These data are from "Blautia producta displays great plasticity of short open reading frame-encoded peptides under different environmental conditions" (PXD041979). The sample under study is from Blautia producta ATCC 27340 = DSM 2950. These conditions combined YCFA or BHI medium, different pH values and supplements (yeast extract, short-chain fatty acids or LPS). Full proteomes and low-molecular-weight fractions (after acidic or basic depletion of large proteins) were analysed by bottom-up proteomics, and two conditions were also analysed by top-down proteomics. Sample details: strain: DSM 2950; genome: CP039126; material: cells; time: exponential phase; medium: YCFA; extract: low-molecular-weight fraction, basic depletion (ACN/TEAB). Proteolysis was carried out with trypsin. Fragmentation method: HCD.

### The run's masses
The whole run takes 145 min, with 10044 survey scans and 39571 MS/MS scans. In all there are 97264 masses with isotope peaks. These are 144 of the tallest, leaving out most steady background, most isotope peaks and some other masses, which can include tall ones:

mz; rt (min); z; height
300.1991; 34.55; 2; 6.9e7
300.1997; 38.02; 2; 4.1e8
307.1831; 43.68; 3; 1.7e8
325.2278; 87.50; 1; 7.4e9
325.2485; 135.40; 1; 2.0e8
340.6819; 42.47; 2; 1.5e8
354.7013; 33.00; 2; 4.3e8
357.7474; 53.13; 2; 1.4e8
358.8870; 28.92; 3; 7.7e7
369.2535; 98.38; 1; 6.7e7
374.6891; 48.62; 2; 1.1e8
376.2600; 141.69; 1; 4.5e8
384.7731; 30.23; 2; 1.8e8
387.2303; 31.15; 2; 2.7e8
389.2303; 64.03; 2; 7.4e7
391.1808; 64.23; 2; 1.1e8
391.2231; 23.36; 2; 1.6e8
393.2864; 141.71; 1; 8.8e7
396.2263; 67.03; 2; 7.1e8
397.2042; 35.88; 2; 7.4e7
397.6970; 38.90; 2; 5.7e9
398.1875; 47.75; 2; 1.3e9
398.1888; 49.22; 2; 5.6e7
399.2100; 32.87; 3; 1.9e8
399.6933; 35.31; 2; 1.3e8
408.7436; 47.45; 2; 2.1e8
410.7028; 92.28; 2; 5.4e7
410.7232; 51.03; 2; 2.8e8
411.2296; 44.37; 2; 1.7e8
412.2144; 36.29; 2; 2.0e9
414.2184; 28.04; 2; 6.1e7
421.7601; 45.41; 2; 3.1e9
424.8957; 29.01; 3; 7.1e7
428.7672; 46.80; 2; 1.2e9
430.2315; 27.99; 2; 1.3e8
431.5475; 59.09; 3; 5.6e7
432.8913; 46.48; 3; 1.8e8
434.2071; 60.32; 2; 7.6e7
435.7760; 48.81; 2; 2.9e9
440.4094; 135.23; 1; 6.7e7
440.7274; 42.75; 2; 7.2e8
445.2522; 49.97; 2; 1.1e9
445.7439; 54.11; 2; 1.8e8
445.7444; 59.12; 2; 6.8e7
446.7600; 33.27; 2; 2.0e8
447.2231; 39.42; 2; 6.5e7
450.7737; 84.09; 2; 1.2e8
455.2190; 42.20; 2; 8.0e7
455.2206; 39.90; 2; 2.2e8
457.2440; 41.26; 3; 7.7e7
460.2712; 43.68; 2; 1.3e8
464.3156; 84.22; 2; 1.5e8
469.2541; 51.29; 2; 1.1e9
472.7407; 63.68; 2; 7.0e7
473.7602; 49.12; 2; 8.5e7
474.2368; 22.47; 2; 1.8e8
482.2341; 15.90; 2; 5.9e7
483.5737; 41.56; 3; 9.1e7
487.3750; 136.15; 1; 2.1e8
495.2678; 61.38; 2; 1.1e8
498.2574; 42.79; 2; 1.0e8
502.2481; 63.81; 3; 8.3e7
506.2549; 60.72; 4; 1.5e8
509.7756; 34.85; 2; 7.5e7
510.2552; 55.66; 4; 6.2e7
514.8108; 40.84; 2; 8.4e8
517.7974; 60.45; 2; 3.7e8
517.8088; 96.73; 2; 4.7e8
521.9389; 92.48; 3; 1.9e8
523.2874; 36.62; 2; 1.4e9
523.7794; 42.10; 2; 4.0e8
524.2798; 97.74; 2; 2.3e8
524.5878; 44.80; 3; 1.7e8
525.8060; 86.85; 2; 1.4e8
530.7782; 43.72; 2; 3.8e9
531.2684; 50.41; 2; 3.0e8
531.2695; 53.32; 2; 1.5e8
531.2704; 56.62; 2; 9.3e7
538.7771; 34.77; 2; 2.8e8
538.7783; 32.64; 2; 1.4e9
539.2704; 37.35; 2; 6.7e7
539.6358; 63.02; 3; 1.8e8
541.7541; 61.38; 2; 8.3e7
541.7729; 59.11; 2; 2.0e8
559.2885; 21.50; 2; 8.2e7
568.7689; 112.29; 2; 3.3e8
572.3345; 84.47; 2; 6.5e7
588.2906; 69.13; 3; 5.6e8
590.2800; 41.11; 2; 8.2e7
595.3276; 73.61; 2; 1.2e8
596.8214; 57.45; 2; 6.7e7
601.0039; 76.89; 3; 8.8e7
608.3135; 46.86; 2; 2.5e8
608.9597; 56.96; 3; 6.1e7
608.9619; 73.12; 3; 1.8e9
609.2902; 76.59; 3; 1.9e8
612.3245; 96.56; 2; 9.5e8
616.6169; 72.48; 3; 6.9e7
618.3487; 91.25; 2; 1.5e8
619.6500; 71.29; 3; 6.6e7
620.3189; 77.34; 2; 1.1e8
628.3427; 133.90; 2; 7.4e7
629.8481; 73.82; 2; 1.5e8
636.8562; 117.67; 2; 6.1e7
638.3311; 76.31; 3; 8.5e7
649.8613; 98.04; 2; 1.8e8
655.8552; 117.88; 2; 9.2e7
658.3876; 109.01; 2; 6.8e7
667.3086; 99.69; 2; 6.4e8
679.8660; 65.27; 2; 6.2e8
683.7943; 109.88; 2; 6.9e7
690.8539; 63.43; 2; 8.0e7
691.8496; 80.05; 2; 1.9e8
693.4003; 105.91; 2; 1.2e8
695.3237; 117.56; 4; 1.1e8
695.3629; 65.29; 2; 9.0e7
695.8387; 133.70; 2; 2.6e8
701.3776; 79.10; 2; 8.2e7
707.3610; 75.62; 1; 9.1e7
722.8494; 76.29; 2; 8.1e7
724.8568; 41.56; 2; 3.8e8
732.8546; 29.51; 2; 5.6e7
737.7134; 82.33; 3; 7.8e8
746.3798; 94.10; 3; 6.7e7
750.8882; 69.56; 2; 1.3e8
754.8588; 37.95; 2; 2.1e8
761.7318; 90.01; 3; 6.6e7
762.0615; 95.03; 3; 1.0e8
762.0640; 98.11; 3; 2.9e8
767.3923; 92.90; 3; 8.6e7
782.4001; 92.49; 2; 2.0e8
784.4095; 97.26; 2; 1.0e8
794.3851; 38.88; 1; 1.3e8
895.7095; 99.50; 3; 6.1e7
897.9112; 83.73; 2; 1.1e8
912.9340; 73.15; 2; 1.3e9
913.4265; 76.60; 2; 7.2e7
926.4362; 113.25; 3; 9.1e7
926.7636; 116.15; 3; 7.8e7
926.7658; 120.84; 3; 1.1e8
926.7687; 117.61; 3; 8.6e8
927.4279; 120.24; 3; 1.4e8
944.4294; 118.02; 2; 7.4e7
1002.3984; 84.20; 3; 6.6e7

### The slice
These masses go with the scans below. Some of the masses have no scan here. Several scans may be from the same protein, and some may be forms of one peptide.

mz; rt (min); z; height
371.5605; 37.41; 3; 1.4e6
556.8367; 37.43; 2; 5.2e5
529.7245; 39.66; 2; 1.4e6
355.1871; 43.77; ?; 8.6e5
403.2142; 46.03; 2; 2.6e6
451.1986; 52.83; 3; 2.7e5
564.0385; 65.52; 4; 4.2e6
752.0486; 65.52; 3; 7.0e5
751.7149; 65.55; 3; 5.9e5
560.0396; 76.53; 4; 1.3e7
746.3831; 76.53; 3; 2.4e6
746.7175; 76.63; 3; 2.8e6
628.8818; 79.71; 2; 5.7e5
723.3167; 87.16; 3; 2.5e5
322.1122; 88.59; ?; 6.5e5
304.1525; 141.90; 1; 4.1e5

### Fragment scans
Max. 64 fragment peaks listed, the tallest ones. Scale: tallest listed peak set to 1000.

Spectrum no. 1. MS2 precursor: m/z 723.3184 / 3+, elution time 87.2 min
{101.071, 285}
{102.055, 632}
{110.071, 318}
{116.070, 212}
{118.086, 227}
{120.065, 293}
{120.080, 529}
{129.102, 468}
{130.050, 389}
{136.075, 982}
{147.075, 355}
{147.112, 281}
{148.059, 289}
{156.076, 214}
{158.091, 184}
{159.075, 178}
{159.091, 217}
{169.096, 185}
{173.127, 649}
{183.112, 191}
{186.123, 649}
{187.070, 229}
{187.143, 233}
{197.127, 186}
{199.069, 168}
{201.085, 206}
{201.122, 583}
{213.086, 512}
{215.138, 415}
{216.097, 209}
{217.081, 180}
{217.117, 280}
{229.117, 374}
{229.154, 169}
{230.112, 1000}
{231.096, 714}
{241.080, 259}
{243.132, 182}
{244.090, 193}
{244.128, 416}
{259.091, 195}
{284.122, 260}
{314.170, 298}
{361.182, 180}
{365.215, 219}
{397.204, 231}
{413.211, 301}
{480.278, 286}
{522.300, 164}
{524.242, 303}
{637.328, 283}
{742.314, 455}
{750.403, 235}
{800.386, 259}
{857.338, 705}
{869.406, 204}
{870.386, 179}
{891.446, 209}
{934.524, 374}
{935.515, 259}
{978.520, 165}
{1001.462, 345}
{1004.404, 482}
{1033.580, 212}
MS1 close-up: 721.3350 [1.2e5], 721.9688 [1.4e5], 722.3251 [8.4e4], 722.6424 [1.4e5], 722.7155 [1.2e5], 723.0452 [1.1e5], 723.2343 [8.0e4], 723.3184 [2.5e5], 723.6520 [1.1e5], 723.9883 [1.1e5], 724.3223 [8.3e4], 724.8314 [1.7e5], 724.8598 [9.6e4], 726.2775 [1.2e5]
Likeliest peptide: HILSGEYSNYFDSMYGER
Assignment confidence: good
Alternatives: -
Source protein: dTDP-glucose 4,6-dehydratase (rfbB, A0ABX6J4I5)
Ion assignments: 102.055 (imm E); 110.071 (imm H); 120.080 (imm F); 136.075 (imm Y); 158.091 (y1-NH3); 361.182 (y3); 524.242 (y4); 637.328 (b6); 742.314 (y6); 800.386 (b7); 857.338 (y7); 869.406 (b8-H2O); 1001.462 (b9); 1004.404 (y8)

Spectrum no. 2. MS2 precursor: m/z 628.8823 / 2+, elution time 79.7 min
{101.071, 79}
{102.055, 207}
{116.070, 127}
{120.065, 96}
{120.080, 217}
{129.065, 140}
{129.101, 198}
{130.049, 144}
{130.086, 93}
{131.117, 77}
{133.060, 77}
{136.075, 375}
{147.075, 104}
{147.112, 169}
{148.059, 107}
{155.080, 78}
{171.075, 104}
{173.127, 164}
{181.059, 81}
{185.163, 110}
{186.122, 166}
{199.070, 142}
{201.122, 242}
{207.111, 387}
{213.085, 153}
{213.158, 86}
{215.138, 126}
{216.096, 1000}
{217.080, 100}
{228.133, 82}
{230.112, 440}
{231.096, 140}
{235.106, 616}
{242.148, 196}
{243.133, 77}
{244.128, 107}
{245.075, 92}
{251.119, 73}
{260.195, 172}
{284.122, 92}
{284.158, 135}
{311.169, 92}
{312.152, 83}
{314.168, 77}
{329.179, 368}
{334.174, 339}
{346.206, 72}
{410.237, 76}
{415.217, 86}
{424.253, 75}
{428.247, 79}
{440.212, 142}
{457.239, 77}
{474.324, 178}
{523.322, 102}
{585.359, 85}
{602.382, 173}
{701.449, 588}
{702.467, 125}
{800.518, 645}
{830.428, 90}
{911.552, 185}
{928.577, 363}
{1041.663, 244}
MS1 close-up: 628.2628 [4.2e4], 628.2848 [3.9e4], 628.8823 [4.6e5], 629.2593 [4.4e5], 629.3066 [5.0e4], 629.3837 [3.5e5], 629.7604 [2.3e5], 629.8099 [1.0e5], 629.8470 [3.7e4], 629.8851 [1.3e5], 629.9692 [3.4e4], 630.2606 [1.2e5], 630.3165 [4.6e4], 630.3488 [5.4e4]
Likeliest peptide: TNLQVVQTILK
Assignment confidence: firm
Alternatives: -
Source protein: dTDP-glucose 4,6-dehydratase (rfbB, A0ABX6J4I5)
Ion assignments: 101.071 (imm Q); 129.101 (y1-H2O); 130.086 (y1-NH3); 147.112 (y1); 199.070 (b2-NH3); 215.138 (int TI); 216.096 (b2); 228.133 (int NL); 230.112 (int QT); 242.148 (int LQ); 260.195 (y2); 311.169 (b3-H2O); 312.152 (b3-NH3); 329.179 (b3); 428.247 (int VVQT); 440.212 (b4-NH3); 457.239 (b4); 474.324 (y4); 585.359 (y5-NH3); 602.382 (y5); 701.449 (y6); 800.518 (y7); 911.552 (y8-NH3); 928.577 (y8); 1041.663 (y9)

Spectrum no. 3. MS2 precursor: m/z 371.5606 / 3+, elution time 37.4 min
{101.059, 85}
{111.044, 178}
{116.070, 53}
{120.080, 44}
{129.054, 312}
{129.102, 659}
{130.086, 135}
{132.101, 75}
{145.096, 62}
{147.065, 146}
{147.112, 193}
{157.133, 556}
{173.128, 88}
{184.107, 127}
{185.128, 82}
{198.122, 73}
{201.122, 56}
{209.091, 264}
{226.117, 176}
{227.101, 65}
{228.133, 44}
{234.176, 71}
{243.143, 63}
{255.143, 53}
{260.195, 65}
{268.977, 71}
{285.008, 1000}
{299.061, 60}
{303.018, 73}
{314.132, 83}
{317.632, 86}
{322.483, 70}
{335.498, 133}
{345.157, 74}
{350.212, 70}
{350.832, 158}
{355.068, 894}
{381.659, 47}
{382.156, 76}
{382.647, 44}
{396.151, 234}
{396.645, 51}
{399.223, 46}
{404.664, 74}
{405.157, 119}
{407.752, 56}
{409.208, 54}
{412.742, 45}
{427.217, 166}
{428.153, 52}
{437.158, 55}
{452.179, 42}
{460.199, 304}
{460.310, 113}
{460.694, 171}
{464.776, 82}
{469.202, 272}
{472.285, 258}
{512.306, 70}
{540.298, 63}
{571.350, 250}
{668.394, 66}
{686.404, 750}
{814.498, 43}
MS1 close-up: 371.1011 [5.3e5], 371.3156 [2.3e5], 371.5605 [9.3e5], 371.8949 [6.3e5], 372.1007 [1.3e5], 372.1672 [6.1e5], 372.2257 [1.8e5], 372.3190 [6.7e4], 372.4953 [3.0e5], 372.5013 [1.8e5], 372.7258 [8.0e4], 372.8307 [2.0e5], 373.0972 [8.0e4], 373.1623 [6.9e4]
Likeliest peptide: ALNKPESLIK
Assignment confidence: firm
Alternatives: -
Source protein: dTDP-glucose 4,6-dehydratase (rfbB, A0ABX6J4I5)
Ion assignments: 129.102 (y1-H2O); 130.086 (y1-NH3); 147.112 (y1); 157.133 (a2); 185.128 (b2); 260.195 (y2); 314.132 (int PES); 407.752 (y7++); 427.217 (int PESL); 460.310 (y4); 464.776 (y8++); 512.306 (y9-H2O++); 540.298 (int PESLI); 668.394 (y6-H2O); 686.404 (y6); 814.498 (y7)

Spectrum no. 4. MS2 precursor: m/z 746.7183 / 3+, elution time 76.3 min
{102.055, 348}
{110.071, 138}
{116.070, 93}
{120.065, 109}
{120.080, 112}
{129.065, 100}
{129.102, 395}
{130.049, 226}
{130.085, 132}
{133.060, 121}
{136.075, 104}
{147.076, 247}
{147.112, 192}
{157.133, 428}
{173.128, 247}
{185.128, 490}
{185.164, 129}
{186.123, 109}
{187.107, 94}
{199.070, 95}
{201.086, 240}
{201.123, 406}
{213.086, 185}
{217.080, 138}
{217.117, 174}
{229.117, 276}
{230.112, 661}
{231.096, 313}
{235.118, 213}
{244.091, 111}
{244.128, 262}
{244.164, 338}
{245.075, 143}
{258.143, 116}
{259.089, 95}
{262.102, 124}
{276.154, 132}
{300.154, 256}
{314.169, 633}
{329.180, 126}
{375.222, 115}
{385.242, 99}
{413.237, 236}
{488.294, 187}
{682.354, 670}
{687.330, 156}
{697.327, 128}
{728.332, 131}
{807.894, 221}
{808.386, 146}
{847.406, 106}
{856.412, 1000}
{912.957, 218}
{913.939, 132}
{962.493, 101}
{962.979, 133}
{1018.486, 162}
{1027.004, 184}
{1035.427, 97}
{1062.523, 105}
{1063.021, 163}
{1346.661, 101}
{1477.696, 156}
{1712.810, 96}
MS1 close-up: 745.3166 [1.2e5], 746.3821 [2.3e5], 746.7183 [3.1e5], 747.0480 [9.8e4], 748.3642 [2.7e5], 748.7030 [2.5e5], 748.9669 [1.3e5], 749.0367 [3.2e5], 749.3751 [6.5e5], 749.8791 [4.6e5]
Likeliest peptide: LAEVLPHMDEEDKEILVEK with an M+1 precursor
Assignment confidence: firm
Alternatives: -
Source protein: Uncharacterized protein (GXM18_24115, A0ABX6JHP4)
Ion assignments: 102.055 (imm E); 110.071 (imm H); 129.102 (y1-H2O); 130.085 (y1-NH3); 147.112 (y1); 157.133 (a2); 185.128 (b2); 258.143 (y2-H2O); 276.154 (y2); 300.154 (int AEV); 314.169 (b3); 375.222 (y3); 385.242 (a4); 413.237 (b4); 847.406 (y14-H2O++); 856.412 (y14++); 912.957 (y15++); 962.493 (y16++); 1018.486 (y17-NH3++); 1027.004 (y17++); 1062.523 (y18++); 1063.021 (y18++ isotope); 1346.661 (y11); 1477.696 (y12)

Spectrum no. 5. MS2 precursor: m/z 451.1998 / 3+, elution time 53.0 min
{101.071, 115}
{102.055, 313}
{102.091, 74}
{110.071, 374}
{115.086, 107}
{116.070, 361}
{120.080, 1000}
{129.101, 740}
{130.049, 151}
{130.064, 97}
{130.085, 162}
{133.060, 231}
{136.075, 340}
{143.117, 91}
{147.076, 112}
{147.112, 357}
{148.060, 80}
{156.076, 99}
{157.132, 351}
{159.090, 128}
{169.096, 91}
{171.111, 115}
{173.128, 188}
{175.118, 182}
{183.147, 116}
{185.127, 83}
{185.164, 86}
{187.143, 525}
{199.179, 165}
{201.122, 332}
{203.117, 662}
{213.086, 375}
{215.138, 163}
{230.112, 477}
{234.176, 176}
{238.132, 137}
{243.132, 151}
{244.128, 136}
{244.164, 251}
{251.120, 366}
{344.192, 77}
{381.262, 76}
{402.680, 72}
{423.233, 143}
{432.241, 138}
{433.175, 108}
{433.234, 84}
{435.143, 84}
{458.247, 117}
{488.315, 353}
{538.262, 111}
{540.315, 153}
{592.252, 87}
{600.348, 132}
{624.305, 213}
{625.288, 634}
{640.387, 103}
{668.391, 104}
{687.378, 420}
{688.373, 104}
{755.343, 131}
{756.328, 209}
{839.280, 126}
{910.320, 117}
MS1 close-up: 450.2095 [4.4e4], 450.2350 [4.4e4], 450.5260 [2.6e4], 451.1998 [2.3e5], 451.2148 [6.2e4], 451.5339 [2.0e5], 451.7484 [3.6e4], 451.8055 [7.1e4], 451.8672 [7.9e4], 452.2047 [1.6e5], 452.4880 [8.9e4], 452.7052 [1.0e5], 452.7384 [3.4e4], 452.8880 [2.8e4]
Likeliest peptide: unassigned

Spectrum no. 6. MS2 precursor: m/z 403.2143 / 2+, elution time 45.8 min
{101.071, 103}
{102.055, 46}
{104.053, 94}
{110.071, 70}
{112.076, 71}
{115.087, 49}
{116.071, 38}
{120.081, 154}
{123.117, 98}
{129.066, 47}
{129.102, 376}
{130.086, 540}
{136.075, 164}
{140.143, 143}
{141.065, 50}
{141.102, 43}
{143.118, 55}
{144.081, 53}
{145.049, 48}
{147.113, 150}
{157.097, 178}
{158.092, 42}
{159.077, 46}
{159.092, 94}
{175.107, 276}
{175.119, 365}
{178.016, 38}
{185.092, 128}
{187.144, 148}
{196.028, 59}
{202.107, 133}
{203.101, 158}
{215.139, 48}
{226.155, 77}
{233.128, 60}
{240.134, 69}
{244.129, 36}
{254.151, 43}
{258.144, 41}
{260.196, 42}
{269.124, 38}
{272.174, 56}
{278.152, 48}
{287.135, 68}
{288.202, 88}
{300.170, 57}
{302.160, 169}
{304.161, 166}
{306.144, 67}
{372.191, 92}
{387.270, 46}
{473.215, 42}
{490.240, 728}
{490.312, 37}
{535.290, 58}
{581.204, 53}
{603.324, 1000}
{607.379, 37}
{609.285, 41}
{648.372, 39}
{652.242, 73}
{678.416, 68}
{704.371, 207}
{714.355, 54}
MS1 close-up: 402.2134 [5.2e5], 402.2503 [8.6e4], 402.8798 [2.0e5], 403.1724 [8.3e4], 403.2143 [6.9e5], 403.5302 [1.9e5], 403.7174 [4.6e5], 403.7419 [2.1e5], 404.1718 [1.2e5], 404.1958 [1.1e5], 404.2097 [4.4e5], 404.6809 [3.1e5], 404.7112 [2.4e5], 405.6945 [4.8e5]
Likeliest peptide: TTWVGNK
Assignment confidence: good
Alternatives: -
Source protein: DUF2088 domain-containing protein (GXM18_13845, A0ABX6JCR7)
Ion assignments: 129.102 (y1-H2O); 130.086 (y1-NH3); 147.113 (y1); 159.092 (imm W); 175.107 (a2); 185.092 (b2-H2O); 203.101 (b2); 244.129 (y2-NH3); 603.324 (y5); 704.371 (y6)

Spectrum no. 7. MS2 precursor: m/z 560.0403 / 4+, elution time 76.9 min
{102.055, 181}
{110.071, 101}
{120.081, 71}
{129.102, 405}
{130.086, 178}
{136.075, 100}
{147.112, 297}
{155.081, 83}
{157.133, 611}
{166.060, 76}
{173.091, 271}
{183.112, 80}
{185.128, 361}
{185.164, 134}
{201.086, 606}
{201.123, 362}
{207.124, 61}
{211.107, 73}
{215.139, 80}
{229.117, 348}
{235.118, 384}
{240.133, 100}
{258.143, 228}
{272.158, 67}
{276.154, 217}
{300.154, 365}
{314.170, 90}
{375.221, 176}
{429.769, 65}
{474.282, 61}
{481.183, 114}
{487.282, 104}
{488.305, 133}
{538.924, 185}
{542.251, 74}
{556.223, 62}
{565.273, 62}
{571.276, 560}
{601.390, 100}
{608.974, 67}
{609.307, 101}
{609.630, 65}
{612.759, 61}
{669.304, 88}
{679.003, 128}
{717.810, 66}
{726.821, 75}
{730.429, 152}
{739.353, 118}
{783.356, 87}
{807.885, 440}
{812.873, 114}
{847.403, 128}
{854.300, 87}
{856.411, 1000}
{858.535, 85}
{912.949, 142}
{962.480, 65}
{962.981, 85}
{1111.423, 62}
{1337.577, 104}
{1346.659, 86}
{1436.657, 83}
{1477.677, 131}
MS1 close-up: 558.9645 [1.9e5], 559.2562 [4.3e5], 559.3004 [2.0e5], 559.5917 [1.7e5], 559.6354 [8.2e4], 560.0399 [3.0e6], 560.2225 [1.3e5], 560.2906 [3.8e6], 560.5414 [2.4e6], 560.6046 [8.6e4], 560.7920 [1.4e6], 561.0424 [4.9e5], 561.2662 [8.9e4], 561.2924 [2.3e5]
Likeliest peptide: LAEVLPHMDEEDKEILVEK
Assignment confidence: firm
Alternatives: -
Source protein: Uncharacterized protein (GXM18_24115, A0ABX6JHP4)
Ion assignments: 102.055 (imm E); 110.071 (imm H); 129.102 (y1-H2O); 130.086 (y1-NH3); 147.112 (y1); 157.133 (a2); 173.091 (int AE-CO); 185.128 (b2); 201.086 (int AE); 201.123 (int EV-CO); 207.124 (int PH-CO); 211.107 (int EV-H2O); 229.117 (int EV); 235.118 (int PH); 258.143 (y2-H2O); 276.154 (y2); 300.154 (int AEV); 314.170 (b3); 375.221 (y3); 429.769 (y7++); 481.183 (int PHMD); 487.282 (y8++); 488.305 (y4); 538.924 (y13+++); 571.276 (y14+++); 601.390 (y5); 608.974 (y15+++); 609.307 (y15+++ isotope); 730.429 (y6); 739.353 (y12++); 807.885 (y13++); 847.403 (y14-H2O++); 856.411 (y14++); 858.535 (y7); 912.949 (y15++); 962.480 (y16++); 962.981 (y16++ isotope); 1346.659 (y11)

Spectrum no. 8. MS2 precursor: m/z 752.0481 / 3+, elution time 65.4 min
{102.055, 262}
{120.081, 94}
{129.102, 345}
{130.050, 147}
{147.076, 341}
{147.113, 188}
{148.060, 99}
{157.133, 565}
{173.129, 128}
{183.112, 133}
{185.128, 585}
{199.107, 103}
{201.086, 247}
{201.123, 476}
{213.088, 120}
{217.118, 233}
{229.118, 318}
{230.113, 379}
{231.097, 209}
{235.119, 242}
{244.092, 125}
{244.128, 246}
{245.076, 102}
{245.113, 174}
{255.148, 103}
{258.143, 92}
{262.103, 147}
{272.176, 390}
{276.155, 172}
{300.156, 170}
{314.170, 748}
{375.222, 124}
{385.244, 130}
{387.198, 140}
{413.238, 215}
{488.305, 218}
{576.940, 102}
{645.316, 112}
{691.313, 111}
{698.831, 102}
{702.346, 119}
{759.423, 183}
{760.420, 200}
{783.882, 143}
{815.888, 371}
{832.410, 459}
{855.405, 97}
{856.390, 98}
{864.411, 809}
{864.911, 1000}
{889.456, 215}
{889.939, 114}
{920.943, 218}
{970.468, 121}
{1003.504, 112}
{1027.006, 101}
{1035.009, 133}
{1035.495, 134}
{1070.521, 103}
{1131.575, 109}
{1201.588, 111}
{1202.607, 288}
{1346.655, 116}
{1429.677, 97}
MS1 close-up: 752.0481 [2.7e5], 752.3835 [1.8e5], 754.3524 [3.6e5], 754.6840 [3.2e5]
Likeliest peptide: LAEVLPHM(ox)DEEDKEILVEK with an M+1 precursor
Assignment confidence: firm
Alternatives: -
Source protein: Uncharacterized protein (GXM18_24115, A0ABX6JHP4)
Ion assignments: 102.055 (imm E); 129.102 (y1-H2O); 147.113 (y1); 157.133 (a2); 185.128 (b2); 258.143 (y2-H2O); 276.155 (y2); 300.156 (int AEV); 314.170 (b3); 375.222 (y3); 385.244 (a4); 413.238 (b4); 488.305 (y4); 760.420 (b7); 783.882 (y13-CH4SO++); 815.888 (y13++); 832.410 (y14-CH4SO++); 855.405 (y14-H2O++); 864.411 (y14++); 864.911 (y14++ isotope); 889.456 (b8-H2O); 920.943 (y15++); 970.468 (y16++); 1035.009 (y17++); 1070.521 (y18++); 1346.655 (y11)

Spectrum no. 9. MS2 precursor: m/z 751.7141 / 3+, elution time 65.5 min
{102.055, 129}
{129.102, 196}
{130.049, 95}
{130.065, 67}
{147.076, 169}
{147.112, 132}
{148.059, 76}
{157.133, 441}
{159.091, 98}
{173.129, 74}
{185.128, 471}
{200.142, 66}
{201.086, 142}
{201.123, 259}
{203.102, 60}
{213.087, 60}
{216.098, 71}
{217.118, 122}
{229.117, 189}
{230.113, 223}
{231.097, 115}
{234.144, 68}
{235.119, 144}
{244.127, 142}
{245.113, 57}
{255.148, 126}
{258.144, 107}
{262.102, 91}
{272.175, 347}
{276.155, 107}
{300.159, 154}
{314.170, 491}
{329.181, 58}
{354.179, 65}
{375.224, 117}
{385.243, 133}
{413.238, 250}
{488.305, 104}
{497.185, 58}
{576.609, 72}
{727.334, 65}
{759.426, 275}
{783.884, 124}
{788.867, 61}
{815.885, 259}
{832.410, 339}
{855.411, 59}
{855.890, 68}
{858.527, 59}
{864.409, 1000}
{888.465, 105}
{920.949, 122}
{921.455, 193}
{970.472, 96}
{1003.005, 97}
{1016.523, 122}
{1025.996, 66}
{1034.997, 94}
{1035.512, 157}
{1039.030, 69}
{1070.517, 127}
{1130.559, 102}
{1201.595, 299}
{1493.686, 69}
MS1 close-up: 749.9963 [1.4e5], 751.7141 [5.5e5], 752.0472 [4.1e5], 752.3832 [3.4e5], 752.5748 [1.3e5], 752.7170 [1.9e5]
Against scan 7, this peptide measures about 15.99 Da heavier. Recurring here: scan 7's b2, b3, y1, y2, y3, y4 and y7. Shifted by that mass, divided by the ion's charge: that scan's y13++ to 815.885, y14++ to 864.409, y15++ to 920.949.
Likeliest peptide: LAEVLPHM(ox)DEEDKEILVEK
Assignment confidence: firm
Alternatives: -
Source protein: Uncharacterized protein (GXM18_24115, A0ABX6JHP4)
Ion assignments: 102.055 (imm E); 129.102 (y1-H2O); 147.112 (y1); 157.133 (a2); 185.128 (b2); 201.086 (int AE); 201.123 (int EV-CO); 229.117 (int EV); 235.119 (int PH); 244.127 (int DK); 258.144 (y2-H2O); 276.155 (y2); 314.170 (b3); 375.224 (y3); 385.243 (a4); 413.238 (b4); 488.305 (y4); 783.884 (y13-CH4SO++); 815.885 (y13++); 832.410 (y14-CH4SO++); 855.411 (y14-H2O++); 855.890 (y14-NH3++); 858.527 (y7); 864.409 (y14++); 920.949 (y15++); 921.455 (y15++ isotope); 1003.005 (y17-CH4SO++); 1025.996 (y17-H2O++); 1034.997 (y17++); 1070.517 (y18++); 1493.686 (y12)

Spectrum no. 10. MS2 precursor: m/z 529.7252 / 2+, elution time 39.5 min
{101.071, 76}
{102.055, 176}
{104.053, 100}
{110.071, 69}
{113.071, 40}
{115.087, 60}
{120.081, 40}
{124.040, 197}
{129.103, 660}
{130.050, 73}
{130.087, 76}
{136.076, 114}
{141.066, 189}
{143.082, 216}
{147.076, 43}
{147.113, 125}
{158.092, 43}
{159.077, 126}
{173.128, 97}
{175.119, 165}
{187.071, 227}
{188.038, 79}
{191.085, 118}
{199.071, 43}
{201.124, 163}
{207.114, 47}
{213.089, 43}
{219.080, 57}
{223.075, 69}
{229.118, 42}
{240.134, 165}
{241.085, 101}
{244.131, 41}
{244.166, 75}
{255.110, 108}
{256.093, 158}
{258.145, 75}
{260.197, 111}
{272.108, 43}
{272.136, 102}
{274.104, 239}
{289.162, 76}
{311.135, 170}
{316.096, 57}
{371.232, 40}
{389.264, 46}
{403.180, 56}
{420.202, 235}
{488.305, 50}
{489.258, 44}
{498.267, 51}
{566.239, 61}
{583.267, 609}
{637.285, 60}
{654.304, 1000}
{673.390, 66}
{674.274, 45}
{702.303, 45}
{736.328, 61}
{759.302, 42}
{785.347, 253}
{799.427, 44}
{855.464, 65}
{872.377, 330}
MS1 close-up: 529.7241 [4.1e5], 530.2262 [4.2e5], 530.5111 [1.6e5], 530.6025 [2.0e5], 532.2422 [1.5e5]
Likeliest peptide: ADSMAYMNR
Assignment confidence: firm
Alternatives: -
Source protein: Uncharacterized protein (GXM18_24115, A0ABX6JHP4)
Ion assignments: 104.053 (imm M); 136.076 (imm Y); 158.092 (y1-NH3); 159.077 (a2); 175.119 (y1); 187.071 (b2); 191.085 (int SM-CO); 219.080 (int SM); 256.093 (b3-H2O); 272.136 (y2-NH3); 274.104 (b3); 289.162 (y2); 403.180 (y3-NH3); 420.202 (y3); 566.239 (y4-NH3); 583.267 (y4); 654.304 (y5); 785.347 (y6); 872.377 (y7)

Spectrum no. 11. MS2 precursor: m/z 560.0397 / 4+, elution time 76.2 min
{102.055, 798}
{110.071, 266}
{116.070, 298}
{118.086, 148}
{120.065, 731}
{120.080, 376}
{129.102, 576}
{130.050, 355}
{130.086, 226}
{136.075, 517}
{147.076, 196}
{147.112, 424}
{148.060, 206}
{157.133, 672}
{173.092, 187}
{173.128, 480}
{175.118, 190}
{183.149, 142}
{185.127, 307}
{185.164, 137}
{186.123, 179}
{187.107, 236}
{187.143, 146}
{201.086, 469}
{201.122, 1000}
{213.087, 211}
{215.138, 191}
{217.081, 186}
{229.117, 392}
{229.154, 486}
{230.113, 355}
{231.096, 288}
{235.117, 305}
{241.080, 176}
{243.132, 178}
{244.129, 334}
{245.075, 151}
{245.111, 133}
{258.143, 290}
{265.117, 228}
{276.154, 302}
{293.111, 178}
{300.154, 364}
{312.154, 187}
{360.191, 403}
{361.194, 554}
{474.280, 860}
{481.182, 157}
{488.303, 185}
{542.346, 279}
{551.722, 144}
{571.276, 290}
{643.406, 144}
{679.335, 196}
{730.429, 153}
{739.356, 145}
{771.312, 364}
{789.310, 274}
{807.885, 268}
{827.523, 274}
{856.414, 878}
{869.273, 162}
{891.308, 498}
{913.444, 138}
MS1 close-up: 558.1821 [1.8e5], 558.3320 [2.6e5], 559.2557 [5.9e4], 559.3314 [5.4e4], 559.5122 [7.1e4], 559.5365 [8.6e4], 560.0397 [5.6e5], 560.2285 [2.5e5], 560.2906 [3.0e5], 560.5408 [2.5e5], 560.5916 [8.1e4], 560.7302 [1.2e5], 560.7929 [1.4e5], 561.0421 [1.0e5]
Same precursor as scan 7. Recurring here: scan 7's y1, y2, y4, y6, y12++, y13++, y14++ and y14+++.
Likeliest peptide: LAEVLPHMDEEDKEILVEK
Assignment confidence: good
Alternatives: -
Source protein: Uncharacterized protein (GXM18_24115, A0ABX6JHP4)
Ion assignments: 102.055 (imm E); 110.071 (imm H); 129.102 (y1-H2O); 130.086 (y1-NH3); 147.112 (y1); 157.133 (a2); 185.127 (b2); 258.143 (y2-H2O); 276.154 (y2); 300.154 (int AEV); 481.182 (int PHMD); 488.303 (y4); 571.276 (y14+++); 730.429 (y6); 739.356 (y12++); 807.885 (y13++); 856.414 (y14++)

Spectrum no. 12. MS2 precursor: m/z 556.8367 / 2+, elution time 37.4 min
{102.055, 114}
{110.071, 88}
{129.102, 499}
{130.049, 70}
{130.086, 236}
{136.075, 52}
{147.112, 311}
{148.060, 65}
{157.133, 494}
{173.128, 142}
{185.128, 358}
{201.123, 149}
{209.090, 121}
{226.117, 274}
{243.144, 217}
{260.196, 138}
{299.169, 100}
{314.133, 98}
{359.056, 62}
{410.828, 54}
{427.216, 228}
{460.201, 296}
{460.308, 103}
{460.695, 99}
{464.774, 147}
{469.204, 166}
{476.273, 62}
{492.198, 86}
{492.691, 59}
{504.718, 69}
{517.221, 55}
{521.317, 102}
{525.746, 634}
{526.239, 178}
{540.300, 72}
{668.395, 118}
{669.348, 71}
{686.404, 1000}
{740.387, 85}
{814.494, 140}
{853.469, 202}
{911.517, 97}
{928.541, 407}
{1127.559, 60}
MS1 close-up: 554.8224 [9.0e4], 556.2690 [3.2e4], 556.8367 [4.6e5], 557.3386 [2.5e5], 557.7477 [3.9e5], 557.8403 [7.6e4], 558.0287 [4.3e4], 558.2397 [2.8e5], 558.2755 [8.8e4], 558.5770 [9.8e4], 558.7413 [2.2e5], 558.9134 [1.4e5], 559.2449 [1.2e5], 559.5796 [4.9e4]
Same neutral mass as scan 3, at another charge and at about the same time. Recurring here: that scan's b2, y1, y2, y4, y6, y7 and y8++.
Likeliest peptide: ALNKPESLIK
Assignment confidence: firm
Alternatives: -
Source protein: dTDP-glucose 4,6-dehydratase (rfbB, A0ABX6J4I5)
Ion assignments: 102.055 (imm E); 129.102 (y1-H2O); 130.086 (y1-NH3); 147.112 (y1); 157.133 (a2); 173.128 (int SL-CO); 185.128 (b2); 201.123 (int SL); 243.144 (int NK); 260.196 (y2); 299.169 (b3); 314.133 (int PES); 427.216 (int PESL); 460.308 (y4); 464.774 (y8++); 521.317 (y9++); 540.300 (int PESLI); 668.395 (y6-H2O); 686.404 (y6); 740.387 (b7); 814.494 (y7); 853.469 (b8); 911.517 (y8-NH3); 928.541 (y8)

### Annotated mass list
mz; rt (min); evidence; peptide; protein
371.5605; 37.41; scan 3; ALNKPESLIK; rfbB
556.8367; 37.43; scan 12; ALNKPESLIK; rfbB
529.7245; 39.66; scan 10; ADSMAYMNR; Uncharacterized protein (A0ABX6JHP4)
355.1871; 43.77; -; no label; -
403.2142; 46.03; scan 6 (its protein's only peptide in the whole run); TTWVGNK; DUF2088 domain-containing protein (A0ABX6JCR7) (rests on one peptide)
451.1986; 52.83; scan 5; no label; -
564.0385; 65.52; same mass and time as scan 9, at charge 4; LAEVLPHM(ox)DEEDKEILVEK; Uncharacterized protein (A0ABX6JHP4)
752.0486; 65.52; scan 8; LAEVLPHM(ox)DEEDKEILVEK with an M+1 precursor; Uncharacterized protein (A0ABX6JHP4)
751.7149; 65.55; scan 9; LAEVLPHM(ox)DEEDKEILVEK; Uncharacterized protein (A0ABX6JHP4)
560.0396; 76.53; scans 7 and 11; LAEVLPHMDEEDKEILVEK; Uncharacterized protein (A0ABX6JHP4)
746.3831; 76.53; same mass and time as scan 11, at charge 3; LAEVLPHMDEEDKEILVEK; Uncharacterized protein (A0ABX6JHP4)
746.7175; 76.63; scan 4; LAEVLPHMDEEDKEILVEK with an M+1 precursor; Uncharacterized protein (A0ABX6JHP4)
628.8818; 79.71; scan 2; TNLQVVQTILK; rfbB
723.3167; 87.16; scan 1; HILSGEYSNYFDSMYGER; rfbB
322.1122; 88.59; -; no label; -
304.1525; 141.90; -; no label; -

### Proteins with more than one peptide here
- Scans 1, 2, 3 and 12: 3 peptides of dTDP-glucose 4,6-dehydratase (rfbB, A0ABX6J4I5). These scans cover residues 251-271 and 322-339 of its 341 residues.
- Scans 4, 7, 8, 9, 10 and 11: 2 peptides of Uncharacterized protein (GXM18_24115, A0ABX6JHP4). These scans cover residues 12-39 of its 54 residues.